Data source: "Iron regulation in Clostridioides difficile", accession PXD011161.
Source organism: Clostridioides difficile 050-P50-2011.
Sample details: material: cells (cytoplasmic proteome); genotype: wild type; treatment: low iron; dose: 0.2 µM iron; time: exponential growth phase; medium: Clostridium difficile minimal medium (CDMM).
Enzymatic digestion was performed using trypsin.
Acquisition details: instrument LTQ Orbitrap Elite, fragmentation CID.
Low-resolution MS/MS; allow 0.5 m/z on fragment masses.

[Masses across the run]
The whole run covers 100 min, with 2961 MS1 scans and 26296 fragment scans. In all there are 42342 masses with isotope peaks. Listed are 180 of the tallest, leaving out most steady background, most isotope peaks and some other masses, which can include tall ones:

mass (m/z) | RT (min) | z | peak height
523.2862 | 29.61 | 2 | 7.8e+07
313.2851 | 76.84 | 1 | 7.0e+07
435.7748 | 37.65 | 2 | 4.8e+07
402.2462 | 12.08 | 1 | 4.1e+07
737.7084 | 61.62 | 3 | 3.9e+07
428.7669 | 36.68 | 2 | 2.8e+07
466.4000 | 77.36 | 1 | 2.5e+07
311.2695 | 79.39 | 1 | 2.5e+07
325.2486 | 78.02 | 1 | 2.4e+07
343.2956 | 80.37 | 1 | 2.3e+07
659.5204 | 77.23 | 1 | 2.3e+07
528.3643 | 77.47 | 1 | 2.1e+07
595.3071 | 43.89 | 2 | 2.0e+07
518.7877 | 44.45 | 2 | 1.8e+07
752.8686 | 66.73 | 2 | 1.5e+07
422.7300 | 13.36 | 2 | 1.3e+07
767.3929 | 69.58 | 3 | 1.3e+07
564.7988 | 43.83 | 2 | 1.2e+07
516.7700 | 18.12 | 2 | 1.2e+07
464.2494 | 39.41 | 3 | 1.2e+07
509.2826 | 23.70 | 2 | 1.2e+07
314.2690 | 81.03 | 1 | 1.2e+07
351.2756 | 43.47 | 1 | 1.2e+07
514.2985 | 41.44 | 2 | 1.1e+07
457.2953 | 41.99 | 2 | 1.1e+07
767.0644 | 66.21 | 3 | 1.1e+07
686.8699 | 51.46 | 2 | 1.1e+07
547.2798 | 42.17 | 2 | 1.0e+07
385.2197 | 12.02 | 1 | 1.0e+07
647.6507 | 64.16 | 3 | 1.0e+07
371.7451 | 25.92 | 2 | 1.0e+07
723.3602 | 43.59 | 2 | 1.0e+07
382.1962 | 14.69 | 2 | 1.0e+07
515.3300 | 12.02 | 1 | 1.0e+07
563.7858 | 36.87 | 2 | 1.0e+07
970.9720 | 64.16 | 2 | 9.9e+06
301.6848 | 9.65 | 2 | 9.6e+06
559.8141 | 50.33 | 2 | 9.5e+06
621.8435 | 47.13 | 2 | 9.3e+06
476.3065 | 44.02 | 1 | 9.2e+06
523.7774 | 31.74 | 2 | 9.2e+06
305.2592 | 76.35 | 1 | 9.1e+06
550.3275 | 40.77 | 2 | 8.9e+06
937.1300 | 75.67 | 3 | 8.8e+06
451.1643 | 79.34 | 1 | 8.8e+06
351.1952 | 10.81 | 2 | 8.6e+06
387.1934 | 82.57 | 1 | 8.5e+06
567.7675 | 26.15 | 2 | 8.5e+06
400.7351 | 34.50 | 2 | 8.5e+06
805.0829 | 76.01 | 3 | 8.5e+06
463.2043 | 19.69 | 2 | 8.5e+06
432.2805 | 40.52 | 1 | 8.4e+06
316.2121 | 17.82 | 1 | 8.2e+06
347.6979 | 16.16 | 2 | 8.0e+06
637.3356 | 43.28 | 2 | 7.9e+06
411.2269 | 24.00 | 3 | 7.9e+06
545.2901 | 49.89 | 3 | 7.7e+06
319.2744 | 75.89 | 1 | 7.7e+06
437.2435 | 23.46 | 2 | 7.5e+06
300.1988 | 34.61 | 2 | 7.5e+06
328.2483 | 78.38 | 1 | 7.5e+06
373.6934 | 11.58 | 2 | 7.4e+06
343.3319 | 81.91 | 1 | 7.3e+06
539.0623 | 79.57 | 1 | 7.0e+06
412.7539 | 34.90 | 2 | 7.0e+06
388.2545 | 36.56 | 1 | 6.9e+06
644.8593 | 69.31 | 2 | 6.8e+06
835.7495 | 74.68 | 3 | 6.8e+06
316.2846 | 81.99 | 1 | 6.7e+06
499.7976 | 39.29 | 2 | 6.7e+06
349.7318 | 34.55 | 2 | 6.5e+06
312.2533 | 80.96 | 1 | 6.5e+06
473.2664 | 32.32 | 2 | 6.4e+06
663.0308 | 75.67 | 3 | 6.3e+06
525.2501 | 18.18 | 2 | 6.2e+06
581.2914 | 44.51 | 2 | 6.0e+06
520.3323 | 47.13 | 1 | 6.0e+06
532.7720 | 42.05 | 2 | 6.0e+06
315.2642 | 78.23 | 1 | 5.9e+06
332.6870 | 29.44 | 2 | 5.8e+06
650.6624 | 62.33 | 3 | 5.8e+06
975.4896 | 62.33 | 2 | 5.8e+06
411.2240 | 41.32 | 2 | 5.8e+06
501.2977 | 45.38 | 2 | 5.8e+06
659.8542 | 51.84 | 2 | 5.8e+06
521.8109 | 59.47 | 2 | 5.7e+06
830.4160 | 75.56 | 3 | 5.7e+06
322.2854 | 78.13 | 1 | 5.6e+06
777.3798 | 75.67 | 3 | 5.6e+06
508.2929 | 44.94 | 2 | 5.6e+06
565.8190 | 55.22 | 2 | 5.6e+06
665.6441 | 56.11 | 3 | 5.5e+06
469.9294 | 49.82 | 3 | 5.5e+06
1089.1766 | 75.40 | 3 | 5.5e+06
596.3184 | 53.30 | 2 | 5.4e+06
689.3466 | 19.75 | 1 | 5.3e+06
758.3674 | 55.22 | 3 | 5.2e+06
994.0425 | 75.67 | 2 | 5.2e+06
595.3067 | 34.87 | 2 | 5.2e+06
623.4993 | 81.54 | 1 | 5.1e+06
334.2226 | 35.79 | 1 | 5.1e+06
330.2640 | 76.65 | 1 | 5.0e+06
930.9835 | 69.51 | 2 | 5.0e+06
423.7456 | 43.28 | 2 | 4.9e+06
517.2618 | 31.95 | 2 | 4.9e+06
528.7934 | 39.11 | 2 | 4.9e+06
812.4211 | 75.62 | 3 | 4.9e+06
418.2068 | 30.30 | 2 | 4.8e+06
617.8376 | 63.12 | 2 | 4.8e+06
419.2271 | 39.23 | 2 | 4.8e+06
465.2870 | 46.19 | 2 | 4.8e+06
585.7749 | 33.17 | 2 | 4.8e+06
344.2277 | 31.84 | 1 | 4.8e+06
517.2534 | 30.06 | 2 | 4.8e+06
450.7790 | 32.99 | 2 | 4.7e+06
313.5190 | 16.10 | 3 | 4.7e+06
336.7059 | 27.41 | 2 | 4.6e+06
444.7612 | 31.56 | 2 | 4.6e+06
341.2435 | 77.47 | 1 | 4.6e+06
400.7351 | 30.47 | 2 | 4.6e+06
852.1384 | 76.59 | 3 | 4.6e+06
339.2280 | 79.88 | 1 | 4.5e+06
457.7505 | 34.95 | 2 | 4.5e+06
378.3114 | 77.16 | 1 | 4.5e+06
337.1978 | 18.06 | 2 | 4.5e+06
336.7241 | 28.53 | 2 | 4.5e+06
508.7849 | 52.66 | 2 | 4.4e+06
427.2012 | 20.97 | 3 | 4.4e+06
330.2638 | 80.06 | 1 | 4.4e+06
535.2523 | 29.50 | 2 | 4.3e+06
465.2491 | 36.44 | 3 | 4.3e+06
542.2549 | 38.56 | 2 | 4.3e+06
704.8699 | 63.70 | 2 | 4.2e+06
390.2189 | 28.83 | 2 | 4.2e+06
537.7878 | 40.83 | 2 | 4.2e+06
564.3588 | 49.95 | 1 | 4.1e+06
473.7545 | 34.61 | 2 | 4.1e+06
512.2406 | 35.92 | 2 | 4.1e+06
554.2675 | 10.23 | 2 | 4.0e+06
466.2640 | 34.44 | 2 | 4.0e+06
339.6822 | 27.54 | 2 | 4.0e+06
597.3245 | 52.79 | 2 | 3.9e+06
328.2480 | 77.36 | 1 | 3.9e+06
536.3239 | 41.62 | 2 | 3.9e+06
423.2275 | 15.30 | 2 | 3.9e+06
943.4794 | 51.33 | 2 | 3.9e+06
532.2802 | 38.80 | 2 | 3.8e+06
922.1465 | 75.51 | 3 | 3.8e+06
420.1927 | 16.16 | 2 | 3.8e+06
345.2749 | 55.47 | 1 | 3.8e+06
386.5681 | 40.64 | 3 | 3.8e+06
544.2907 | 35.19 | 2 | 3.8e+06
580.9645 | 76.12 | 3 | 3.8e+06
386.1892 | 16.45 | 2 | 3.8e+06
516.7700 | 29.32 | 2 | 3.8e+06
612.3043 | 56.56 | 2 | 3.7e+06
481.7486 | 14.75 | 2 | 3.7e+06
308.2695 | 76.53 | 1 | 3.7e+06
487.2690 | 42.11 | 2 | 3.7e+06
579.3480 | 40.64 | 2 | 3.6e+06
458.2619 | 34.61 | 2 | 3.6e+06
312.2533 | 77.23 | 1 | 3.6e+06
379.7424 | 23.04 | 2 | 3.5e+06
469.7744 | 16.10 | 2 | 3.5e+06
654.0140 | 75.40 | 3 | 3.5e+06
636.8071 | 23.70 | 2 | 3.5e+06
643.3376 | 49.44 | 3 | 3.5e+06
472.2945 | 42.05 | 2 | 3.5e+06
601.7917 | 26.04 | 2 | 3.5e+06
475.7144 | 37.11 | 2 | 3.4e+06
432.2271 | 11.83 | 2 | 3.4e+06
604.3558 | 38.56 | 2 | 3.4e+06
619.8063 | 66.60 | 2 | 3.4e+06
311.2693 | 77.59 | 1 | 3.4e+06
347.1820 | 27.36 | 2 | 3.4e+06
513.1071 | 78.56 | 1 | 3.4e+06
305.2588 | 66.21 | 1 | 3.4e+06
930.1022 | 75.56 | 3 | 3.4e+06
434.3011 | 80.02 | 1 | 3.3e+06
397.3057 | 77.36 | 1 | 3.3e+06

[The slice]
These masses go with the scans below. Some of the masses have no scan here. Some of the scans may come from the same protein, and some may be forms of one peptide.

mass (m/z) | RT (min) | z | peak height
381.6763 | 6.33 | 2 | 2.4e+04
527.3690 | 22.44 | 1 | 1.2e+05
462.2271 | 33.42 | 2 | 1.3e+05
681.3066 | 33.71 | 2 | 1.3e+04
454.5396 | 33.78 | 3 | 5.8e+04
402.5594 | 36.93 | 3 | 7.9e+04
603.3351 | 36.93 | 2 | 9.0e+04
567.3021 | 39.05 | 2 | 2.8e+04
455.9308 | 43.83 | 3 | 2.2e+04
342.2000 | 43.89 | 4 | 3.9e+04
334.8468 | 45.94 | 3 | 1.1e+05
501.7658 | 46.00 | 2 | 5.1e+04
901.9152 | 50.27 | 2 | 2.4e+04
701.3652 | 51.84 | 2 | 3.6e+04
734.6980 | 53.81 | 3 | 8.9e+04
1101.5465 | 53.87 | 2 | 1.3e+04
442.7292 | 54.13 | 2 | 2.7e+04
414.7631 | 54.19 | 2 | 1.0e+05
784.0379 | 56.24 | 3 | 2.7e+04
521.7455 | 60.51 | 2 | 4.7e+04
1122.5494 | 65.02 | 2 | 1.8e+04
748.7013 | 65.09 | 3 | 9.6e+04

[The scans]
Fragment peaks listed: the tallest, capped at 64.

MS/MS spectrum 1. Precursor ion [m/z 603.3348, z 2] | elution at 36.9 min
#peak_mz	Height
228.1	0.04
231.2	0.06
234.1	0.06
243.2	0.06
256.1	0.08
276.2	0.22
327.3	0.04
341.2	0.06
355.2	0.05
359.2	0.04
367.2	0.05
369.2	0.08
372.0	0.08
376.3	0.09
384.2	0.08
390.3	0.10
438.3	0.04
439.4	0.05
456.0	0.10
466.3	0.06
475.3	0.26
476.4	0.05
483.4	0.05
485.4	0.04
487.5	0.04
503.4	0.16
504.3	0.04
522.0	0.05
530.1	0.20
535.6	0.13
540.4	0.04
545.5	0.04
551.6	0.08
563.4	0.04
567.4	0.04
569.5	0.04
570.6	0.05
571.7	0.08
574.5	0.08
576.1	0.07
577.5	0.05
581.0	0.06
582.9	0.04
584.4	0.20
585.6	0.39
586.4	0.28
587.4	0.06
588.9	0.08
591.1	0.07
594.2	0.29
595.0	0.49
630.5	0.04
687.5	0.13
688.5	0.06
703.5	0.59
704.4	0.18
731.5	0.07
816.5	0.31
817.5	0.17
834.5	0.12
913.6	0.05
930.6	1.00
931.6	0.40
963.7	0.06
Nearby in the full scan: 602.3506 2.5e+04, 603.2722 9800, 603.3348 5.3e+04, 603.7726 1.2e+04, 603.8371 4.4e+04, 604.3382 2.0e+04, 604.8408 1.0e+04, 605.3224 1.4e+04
Best hit: FKNLVEVNSR
Certainty: 0.99
Source protein: Small ribosomal subunit protein uS4 (rpsD, Q18CI6)
Fragment ions: 930.6 [y8], 703.5 [y6], 931.6 [y8+i], 816.5 [y7], 475.3 [y4], 276.2 [b2], 584.4 [b5-H2O], 530.1 [y9(2+)], 704.4 [y6+i], 817.5 [y7+i], 503.4 [b4], 390.3 [b3], 376.3 [y3], 574.5 [a5], 731.5 [b6], 476.4 [y4+i], 913.6 [y8-NH3], 359.2 [y3-NH3], 485.4 [b4-H2O], 504.3 [b4+i]

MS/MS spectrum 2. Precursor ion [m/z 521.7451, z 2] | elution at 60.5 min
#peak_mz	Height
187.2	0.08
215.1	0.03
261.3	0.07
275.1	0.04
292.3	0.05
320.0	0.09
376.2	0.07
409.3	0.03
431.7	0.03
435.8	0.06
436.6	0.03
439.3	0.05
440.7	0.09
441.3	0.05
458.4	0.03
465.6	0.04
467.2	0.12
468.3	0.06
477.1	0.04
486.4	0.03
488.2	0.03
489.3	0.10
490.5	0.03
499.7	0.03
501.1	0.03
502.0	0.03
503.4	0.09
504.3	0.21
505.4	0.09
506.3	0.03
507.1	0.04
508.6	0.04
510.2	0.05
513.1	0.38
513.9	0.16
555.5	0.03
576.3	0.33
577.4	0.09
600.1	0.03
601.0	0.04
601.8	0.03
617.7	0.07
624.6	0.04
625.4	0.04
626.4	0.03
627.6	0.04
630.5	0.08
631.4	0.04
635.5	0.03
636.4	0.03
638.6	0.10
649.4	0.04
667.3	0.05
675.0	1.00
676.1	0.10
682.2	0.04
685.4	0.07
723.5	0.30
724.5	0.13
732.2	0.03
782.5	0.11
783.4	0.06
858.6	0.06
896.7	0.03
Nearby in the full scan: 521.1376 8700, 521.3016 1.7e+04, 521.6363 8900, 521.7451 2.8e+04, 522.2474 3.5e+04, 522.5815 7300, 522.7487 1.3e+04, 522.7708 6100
Best hit: N(+0.98)GFFSIDNK
Certainty: 0.99
Source protein: Glutamine--tRNA ligase (glnS, Q188C8)
Fragment ions: 513.1 [prec-H2O(2+)], 576.3 [y5], 723.5 [y6], 724.5 [y6+i], 467.2 [b4], 782.5 [b7], 489.3 [y4], 577.4 [y5+i], 320.0 [b3], 376.2 [y3], 261.3 [y2], 783.4 [b7+i], 292.3 [a3], 667.3 [b6], 649.4 [b6-H2O], 490.5 [y4+i]

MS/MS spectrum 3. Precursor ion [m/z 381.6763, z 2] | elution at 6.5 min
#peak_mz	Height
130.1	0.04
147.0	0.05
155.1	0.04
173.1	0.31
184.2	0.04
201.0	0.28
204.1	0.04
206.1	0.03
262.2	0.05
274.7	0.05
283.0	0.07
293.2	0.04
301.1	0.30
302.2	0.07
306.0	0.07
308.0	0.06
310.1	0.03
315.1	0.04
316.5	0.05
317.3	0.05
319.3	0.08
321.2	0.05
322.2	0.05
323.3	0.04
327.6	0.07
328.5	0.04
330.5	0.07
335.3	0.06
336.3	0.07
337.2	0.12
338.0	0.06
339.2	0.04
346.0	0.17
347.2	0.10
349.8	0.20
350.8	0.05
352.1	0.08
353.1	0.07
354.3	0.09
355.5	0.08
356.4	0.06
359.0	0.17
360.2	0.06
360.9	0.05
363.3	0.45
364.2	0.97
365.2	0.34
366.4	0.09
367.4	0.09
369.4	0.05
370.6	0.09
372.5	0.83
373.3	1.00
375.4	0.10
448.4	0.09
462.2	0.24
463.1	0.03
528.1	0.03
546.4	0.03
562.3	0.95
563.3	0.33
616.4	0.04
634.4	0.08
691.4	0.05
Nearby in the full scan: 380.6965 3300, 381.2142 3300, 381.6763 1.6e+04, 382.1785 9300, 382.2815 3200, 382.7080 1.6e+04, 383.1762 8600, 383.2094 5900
Best hit: AENM(+15.99)PGK
Certainty: 0.99
Source protein: Small ribosomal subunit protein uS4 (rpsD, Q18CI6)
Fragment ions: 562.3 [y5], 372.5 [prec-H2O(2+)], 563.3 [y5+i], 173.1 [a2], 301.1 [y3], 201.0 [b2], 462.2 [b4], 337.2 [y6-H2O(2+)], 448.4 [y4], 691.4 [y6], 147.0 [y1], 204.1 [y2], 315.1 [b3], 130.1 [y1-NH3], 463.1 [b4+i]

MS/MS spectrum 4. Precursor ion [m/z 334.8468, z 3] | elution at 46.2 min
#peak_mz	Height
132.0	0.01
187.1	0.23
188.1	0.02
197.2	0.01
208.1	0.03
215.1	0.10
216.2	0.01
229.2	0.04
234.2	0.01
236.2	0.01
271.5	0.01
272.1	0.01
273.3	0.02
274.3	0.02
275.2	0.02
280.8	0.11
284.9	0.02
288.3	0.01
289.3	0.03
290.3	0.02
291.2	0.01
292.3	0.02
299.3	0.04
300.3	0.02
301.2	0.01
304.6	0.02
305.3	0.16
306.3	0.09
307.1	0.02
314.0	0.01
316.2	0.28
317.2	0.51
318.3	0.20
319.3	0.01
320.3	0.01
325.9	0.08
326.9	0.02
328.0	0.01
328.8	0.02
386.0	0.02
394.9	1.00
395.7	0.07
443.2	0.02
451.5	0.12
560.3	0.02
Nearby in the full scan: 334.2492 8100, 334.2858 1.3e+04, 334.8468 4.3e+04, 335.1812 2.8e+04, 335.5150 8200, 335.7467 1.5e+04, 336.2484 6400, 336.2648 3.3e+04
Best hit: TILDFEHK
Certainty: 0.90
Source protein: LmbE-like deacetylase (SAMEA1402399_03329, A0AB74QFG5)
Fragment ions: 394.9 [y6(2+)], 187.1 [a2], 451.5 [y7(2+)], 280.8 [y4(2+)], 215.1 [b2], 443.2 [b4]

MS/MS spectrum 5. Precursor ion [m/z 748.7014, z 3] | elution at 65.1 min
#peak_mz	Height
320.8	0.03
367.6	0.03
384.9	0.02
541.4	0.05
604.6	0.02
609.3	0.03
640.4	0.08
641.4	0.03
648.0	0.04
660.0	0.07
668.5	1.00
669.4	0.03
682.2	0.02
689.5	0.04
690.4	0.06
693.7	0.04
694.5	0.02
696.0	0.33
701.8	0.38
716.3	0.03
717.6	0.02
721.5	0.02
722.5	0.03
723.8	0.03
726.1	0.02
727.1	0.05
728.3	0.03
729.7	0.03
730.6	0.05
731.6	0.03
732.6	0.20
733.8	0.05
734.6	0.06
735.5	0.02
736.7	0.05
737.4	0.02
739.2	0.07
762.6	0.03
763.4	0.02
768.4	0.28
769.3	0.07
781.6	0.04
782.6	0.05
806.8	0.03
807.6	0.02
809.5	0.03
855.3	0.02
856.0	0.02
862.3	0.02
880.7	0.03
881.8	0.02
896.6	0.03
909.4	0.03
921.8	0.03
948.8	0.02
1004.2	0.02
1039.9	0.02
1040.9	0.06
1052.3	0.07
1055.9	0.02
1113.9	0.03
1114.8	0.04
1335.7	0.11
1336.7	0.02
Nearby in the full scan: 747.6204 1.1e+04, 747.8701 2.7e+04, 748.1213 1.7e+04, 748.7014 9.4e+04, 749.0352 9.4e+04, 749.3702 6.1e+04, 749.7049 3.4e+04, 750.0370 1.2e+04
Best hit: (+42.01)-VPNTNNVQPGGNNSSLSFLDK
Certainty: 0.90
Source protein: Permease (CD630_27040, Q183D7)
Fragment ions: 668.5 [y13(2+)], 732.6 [y14(2+)], 1335.7 [y13], 722.5 [y6], 909.4 [b8], 609.3 [y5], 1336.7 [y13+i], 682.2 [b6]

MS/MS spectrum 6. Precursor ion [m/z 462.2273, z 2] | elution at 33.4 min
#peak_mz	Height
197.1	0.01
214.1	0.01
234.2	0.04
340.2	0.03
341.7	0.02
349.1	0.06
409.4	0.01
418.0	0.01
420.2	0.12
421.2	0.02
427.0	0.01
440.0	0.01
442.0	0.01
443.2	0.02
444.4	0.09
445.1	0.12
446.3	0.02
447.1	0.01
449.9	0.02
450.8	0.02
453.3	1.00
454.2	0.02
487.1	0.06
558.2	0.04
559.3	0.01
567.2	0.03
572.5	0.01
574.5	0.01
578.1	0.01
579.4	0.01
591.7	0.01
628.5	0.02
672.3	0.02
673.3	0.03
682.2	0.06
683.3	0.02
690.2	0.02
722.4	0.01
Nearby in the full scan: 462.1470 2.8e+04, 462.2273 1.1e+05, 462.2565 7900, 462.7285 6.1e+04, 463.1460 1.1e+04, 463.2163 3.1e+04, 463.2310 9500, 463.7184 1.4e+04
Best hit: QIDFADSK
Certainty: 0.99
Source protein: Permease (CD630_27040, Q183D7)
Fragment ions: 453.3 [prec-H2O(2+)], 420.2 [y4], 487.1 [b4-NH3], 682.2 [y6], 349.1 [y3], 234.2 [y2], 558.2 [b5-NH3], 567.2 [y5], 340.2 [b3-NH3], 673.3 [b6-NH3], 690.2 [b6], 672.3 [b6-H2O], 341.7 [y6(2+)], 683.3 [y6+i], 421.2 [y4+i], 559.3 [b5-NH3+i]

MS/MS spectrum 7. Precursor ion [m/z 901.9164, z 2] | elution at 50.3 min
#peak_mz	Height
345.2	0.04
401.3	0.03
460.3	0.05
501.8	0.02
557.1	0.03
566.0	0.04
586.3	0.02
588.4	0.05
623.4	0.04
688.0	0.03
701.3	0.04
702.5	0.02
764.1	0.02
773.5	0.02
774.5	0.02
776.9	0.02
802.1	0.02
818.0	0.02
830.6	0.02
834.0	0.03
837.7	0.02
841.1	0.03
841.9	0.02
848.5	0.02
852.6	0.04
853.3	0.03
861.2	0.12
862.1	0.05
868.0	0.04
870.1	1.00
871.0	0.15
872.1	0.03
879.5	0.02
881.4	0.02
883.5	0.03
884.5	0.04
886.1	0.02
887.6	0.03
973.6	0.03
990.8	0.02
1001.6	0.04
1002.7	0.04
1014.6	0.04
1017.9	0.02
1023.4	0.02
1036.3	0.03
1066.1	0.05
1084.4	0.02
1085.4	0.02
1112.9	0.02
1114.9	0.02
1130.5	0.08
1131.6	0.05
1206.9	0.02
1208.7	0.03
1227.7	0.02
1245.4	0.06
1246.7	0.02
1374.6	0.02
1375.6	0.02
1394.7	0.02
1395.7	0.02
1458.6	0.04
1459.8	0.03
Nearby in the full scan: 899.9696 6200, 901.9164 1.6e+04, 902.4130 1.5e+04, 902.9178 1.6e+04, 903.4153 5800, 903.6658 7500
Best hit: (-17.03)-QM(+15.99)GLEDENGEIKDLGR
Certainty: 0.99
Source protein: Permease (CD630_27040, Q183D7)
Fragment ions: 1130.5 [y10], 460.3 [y4], 588.4 [y5], 1131.6 [y10+i], 1001.6 [y9], 345.2 [y3], 623.4 [y11(2+)], 701.3 [y6], 1458.6 [b13], 566.0 [y10(2+)], 1459.8 [b13+i], 688.0 [y12(2+)], 887.6 [y8], 401.3 [a4], 1374.6 [y12], 1085.4 [b10-NH3], 830.6 [y7], 1084.4 [b10-H2O], 1375.6 [y12+i]

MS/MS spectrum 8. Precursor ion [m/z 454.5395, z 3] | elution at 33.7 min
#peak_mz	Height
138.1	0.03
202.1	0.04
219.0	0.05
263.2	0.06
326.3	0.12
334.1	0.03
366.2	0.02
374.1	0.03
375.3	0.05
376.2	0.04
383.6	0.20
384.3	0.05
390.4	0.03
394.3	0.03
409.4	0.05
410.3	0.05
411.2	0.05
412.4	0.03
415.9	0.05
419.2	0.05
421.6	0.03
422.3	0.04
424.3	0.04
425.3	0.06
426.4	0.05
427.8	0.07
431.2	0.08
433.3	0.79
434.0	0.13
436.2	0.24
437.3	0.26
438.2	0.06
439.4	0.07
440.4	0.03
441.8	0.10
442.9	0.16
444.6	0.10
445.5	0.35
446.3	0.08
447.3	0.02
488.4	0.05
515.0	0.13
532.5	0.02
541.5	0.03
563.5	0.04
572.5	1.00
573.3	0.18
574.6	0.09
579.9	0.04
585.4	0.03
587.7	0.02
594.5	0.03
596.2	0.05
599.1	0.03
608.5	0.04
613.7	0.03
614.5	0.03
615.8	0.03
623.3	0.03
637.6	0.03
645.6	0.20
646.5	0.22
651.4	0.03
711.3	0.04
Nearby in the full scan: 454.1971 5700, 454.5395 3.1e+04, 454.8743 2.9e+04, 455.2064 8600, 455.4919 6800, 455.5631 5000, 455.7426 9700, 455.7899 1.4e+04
Best hit: AM(+15.99)DFDDYNKVK
Certainty: 0.99
Source protein: LmbE-like deacetylase (SAMEA1402399_03329, A0AB74QFG5)
Fragment ions: 572.5 [y9(2+)], 645.6 [y10(2+)], 383.6 [y6(2+)], 515.0 [y8(2+)], 326.3 [y5(2+)], 596.2 [b5], 488.4 [y4], 711.3 [b6], 651.4 [y5], 334.1 [b3]

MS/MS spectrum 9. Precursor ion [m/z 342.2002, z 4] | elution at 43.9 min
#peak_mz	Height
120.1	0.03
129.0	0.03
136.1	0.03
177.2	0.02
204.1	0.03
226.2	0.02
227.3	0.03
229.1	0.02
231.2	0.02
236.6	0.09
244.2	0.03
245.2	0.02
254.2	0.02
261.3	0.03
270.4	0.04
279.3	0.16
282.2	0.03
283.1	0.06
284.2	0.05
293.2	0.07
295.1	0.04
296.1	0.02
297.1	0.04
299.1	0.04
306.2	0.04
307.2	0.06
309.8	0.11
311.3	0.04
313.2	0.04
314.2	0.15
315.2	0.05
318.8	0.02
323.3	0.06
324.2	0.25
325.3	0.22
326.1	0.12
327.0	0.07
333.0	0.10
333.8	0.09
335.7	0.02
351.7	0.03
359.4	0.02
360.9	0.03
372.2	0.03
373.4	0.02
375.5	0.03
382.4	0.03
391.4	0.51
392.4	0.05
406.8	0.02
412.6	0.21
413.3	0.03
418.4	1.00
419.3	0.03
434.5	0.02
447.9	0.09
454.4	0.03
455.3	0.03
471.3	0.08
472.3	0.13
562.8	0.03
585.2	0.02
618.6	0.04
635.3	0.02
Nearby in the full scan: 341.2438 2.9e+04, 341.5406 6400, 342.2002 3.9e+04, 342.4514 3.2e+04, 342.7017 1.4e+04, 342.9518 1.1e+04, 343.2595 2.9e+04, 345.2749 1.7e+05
Best hit: IKDDLYFVKPK
Certainty: 0.99
Source protein: LmbE-like deacetylase (SAMEA1402399_03329, A0AB74QFG5)
Fragment ions: 418.4 [y10(3+)], 391.4 [y6(2+)], 472.3 [b4], 309.8 [y5(2+)], 447.9 [y7(2+)], 236.6 [b4(2+) or y4(2+)], 471.3 [y4], 372.2 [y3], 244.2 [y2], 136.1 [imm Y], 120.1 [imm F]

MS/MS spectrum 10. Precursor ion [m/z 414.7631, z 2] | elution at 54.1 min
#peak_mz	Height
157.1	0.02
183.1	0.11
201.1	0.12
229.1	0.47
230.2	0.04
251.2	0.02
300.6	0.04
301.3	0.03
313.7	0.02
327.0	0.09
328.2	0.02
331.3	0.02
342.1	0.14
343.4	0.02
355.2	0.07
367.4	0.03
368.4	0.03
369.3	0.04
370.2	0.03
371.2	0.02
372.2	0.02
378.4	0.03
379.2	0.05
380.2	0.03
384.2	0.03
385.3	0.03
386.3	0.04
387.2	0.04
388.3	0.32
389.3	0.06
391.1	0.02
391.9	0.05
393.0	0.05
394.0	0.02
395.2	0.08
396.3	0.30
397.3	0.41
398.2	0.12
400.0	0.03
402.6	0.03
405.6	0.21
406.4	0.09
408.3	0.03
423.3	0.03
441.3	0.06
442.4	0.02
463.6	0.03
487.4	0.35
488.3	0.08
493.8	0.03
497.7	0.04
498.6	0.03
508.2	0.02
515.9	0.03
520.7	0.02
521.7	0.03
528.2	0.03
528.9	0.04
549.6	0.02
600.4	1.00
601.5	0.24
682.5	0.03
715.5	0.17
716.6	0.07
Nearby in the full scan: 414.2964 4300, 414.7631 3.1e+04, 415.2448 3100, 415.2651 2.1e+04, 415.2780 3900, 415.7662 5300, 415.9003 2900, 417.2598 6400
Best hit: LDIVGALK
Certainty: 0.99
Source protein: Permease (CD630_27040, Q183D7)
Fragment ions: 600.4 [y6], 229.1 [b2], 487.4 [y5], 388.3 [y4], 601.5 [y6+i], 405.6 [prec-H2O(2+)], 715.5 [y7], 342.1 [b3], 201.1 [a2], 488.3 [y5+i], 716.6 [y7+i], 441.3 [b4], 389.3 [y4+i], 682.5 [b7], 423.3 [b4-H2O], 331.3 [y3], 442.4 [b4+i]

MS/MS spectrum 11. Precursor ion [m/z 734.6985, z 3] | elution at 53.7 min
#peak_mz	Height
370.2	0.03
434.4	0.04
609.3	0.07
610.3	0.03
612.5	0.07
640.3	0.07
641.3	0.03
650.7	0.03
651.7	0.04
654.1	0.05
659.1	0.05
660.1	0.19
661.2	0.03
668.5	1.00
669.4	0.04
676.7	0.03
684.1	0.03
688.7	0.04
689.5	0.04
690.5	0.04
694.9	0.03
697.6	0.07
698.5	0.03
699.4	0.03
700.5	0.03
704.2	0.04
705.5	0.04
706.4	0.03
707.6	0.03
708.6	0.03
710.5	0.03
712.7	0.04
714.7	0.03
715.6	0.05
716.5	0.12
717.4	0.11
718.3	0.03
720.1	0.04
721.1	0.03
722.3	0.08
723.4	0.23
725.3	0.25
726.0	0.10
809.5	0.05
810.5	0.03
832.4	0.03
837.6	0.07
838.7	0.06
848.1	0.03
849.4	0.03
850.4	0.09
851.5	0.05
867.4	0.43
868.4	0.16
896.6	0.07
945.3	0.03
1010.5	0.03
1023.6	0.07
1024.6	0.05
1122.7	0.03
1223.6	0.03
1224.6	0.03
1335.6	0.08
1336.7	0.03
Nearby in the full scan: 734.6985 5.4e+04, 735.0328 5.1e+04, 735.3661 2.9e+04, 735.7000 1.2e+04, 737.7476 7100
Compared with scan 5, this peptide measures about 42.01 Da lighter. Shared peaks include that scan's y5, y13 and y13(2+). Moved by the same mass: that scan's b6 to 640.3, b8 to 867.4.
Best hit: VPNTNNVQPGGNNSSLSFLDK
Certainty: 0.90
Source protein: Permease (CD630_27040, Q183D7)
Fragment ions: 668.5 [y13(2+)], 867.4 [b8], 723.4 [y14-H2O(2+)], 660.1 [y13-NH3(2+)], 868.4 [b8+i], 850.4 [b8-NH3], 722.3 [y6 or b7-NH3], 1335.6 [y13], 640.3 [b6], 609.3 [y5], 809.5 [y7], 851.5 [b8-NH3+i], 1336.7 [y13+i], 1010.5 [y9], 610.3 [y5+i], 641.3 [b6+i], 810.5 [y7+i]

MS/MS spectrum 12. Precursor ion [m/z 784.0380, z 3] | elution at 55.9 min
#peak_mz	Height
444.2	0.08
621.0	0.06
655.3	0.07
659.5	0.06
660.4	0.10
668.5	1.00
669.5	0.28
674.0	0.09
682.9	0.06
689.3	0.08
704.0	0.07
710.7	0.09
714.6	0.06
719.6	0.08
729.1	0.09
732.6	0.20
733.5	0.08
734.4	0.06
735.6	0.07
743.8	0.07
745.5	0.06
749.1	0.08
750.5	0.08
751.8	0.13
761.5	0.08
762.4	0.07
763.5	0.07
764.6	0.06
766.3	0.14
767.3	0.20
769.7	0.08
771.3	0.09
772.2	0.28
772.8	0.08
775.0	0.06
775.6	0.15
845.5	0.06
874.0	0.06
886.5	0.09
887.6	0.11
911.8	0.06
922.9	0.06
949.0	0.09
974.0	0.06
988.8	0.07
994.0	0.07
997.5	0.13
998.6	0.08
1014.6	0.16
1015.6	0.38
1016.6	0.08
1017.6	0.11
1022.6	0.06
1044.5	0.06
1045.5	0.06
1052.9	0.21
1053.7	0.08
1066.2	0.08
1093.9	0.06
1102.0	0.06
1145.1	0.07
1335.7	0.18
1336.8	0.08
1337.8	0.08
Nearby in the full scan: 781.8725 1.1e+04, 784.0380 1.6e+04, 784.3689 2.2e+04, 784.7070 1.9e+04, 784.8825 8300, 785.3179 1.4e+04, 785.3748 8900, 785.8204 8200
Best hit: M(+15.99)VPNTN(+0.98)NVQPGGNNSSLSFLDK
Certainty: 0.15
Next best: M(+15.99)VPNTNN(+0.98)VQPGGNNSSLSFLDK - 0.15; M(+15.99)VPN(+0.98)TNNVQPGGNNSSLSFLDK - 0.15
Too few site-determining ions to place the modification firmly.
Source protein: Permease (CD630_27040, Q183D7), if the peptide is right
Fragment ions for the leading candidate: 668.5 [y13(2+)], 1015.6 [b9], 1052.9 [y20(2+)], 732.6 [y14(2+)], 1335.7 [y13], 997.5 [b9-H2O], 887.6 [b8 or y17-H2O(2+)], 771.3 [b15(2+) or b7-NH3], 1016.6 [b9+i], 1336.8 [y13+i], 1102.0 [y21(2+)]

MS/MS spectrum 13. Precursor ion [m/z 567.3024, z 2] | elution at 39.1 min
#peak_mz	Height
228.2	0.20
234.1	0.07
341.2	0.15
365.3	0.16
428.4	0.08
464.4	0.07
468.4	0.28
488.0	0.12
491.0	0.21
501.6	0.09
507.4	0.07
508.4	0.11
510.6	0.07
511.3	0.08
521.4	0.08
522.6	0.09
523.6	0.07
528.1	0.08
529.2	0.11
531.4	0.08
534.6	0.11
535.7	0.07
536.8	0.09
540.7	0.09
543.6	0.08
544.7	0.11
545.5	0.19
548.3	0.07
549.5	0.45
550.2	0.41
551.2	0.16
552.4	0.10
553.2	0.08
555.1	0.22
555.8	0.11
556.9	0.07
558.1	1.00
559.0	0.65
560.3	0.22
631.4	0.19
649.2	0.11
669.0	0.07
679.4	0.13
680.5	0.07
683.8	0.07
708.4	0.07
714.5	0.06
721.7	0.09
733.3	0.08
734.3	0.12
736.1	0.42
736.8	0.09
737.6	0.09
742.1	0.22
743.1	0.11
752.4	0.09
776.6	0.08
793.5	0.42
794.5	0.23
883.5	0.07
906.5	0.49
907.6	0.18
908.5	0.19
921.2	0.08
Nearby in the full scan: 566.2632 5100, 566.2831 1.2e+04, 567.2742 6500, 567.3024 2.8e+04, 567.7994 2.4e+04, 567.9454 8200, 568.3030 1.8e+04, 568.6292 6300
Best hit: LNINNTVMSK
Certainty: 0.99
Source protein: Glutamine--tRNA ligase (glnS, Q188C8)
Fragment ions: 558.1 [prec-H2O(2+)], 906.5 [y8], 793.5 [y7], 794.5 [y7+i], 228.2 [b2], 907.6 [y8+i], 365.3 [y3], 341.2 [b3], 679.4 [y6], 752.4 [b7-NH3], 464.4 [y4], 680.5 [y6+i], 883.5 [b8-NH3], 234.1 [y2], 548.3 [y5-NH3]

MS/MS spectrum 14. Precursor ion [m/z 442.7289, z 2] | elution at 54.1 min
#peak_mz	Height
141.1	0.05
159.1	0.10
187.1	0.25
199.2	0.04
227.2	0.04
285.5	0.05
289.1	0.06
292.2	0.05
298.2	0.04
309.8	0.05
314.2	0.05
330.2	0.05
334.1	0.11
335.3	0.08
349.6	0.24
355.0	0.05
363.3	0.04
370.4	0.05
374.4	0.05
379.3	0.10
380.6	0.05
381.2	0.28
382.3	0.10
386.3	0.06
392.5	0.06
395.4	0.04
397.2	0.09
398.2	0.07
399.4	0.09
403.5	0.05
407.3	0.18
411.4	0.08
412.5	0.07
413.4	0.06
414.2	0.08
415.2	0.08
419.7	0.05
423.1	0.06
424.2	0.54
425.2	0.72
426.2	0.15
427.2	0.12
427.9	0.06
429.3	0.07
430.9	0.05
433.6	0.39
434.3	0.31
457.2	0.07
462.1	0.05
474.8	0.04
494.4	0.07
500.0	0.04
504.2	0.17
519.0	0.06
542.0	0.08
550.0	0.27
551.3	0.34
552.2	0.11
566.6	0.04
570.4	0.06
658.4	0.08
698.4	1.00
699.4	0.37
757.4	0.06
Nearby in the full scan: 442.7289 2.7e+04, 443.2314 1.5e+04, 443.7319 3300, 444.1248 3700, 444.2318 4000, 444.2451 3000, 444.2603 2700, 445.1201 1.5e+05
Best hit: GEFGISFK
Certainty: 0.99
Source protein: Oligopeptide ABC transporter permease (oppB, A0AB74R6D6)
Fragment ions: 698.4 [y6], 433.6 [prec-H2O(2+)], 699.4 [y6+i], 551.3 [y5], 381.2 [y3], 187.1 [b2], 349.6 [y6(2+)], 504.2 [b5], 334.1 [b3], 552.2 [y5+i], 159.1 [a2], 382.3 [y3+i], 414.2 [y7(2+)], 494.4 [y4]

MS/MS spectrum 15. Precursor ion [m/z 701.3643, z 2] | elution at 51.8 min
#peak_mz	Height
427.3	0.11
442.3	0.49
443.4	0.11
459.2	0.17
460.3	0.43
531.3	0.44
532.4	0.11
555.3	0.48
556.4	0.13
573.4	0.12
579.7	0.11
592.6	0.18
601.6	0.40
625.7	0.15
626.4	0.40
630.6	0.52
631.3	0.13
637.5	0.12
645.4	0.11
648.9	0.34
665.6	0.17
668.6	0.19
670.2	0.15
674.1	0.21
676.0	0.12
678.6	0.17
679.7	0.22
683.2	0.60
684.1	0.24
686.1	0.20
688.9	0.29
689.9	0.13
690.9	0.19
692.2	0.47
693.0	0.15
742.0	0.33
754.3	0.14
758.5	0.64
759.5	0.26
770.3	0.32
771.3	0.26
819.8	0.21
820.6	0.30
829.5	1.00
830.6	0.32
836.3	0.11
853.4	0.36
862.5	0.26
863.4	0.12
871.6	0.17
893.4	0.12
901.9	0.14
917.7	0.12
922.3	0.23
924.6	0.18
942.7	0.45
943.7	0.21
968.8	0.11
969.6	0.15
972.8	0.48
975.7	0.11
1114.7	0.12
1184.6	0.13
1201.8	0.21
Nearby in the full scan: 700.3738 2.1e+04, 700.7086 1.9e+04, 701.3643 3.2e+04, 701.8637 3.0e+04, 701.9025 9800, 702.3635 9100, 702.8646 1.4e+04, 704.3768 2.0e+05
Best hit: EASGDLAQVAEIAK
Certainty: 0.99
Source protein: a variant or close relative of 4-hydroxy-tetrahydrodipicolinate synthase (dapA3, Q17ZX0)
Fragment ions: 829.5 [y8], 758.5 [y7], 630.6 [y6], 442.3 [b5-H2O or y4-H2O], 555.3 [b6-H2O], 692.2 [prec-H2O(2+)], 942.7 [y9], 531.3 [y5], 460.3 [b5 or y4], 601.6 [y12(2+)], 626.4 [b7-H2O], 853.4 [b9-H2O], 830.6 [y8+i], 759.5 [y7+i], 1201.8 [y12], 943.7 [y9+i], 924.6 [b10-H2O or y9-H2O], 871.6 [b9], 1184.6 [b12], 556.4 [b6-H2O+i], 1114.7 [y11], 573.4 [b6], 532.4 [y5+i]

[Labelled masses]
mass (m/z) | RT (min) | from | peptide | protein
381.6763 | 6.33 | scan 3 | AENM(+15.99)PGK | rpsD
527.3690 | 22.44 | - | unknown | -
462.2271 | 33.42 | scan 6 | QIDFADSK | Permease (Q183D7)
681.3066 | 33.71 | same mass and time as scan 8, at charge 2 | AM(+15.99)DFDDYNKVK | LmbE-like deacetylase (A0AB74QFG5)
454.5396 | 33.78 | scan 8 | AM(+15.99)DFDDYNKVK | LmbE-like deacetylase (A0AB74QFG5)
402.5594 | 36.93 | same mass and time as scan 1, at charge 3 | FKNLVEVNSR | rpsD
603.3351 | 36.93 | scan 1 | FKNLVEVNSR | rpsD
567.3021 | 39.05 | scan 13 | LNINNTVMSK | glnS
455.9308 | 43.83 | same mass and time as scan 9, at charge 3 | IKDDLYFVKPK | LmbE-like deacetylase (A0AB74QFG5)
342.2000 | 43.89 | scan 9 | IKDDLYFVKPK | LmbE-like deacetylase (A0AB74QFG5)
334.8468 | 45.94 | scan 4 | TILDFEHK | LmbE-like deacetylase (A0AB74QFG5)
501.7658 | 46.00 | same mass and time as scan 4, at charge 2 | TILDFEHK | LmbE-like deacetylase (A0AB74QFG5)
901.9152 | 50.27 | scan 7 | (-17.03)-QM(+15.99)GLEDENGEIKDLGR | Permease (Q183D7)
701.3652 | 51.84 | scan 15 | EASGDLAQVAEIAK | a variant or close relative of dapA3
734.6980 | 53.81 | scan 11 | VPNTNNVQPGGNNSSLSFLDK | Permease (Q183D7)
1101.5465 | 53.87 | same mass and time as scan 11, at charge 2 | VPNTNNVQPGGNNSSLSFLDK | Permease (Q183D7)
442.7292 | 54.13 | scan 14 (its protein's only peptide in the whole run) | GEFGISFK | oppB (rests on one peptide)
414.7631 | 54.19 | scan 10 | LDIVGALK | Permease (Q183D7)
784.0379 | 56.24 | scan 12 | M(+15.99)VPNTN(+0.98)NVQPGGNNSSLSFLDK (only a guess) | Permease (Q183D7), if the peptide is right
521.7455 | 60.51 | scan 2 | N(+0.98)GFFSIDNK | glnS
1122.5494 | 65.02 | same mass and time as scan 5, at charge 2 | (+42.01)-VPNTNNVQPGGNNSSLSFLDK | Permease (Q183D7)
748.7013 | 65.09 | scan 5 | (+42.01)-VPNTNNVQPGGNNSSLSFLDK | Permease (Q183D7)

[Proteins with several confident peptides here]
- Scans 1 and 3: 2 peptides of Small ribosomal subunit protein uS4 (rpsD, Q18CI6). These scans cover residues 81-87 and 157-166 of its 207 residues.
- Scans 2 and 13: 2 peptides of Glutamine--tRNA ligase (glnS, Q188C8). These scans cover residues 260-269 and 523-531 of its 554 residues.
- Scans 4, 8 and 9: 3 peptides of LmbE-like deacetylase (SAMEA1402399_03329, A0AB74QFG5). These scans cover residues 145-152, 188-198 and 213-223 of its 266 residues.
- Scans 5, 6, 7, 10 and 11: 4 peptides of Permease (CD630_27040, Q183D7). These scans cover residues 2-22, 248-255, 283-298 and 380-387 of its 447 residues. Scan 12 may belong here too.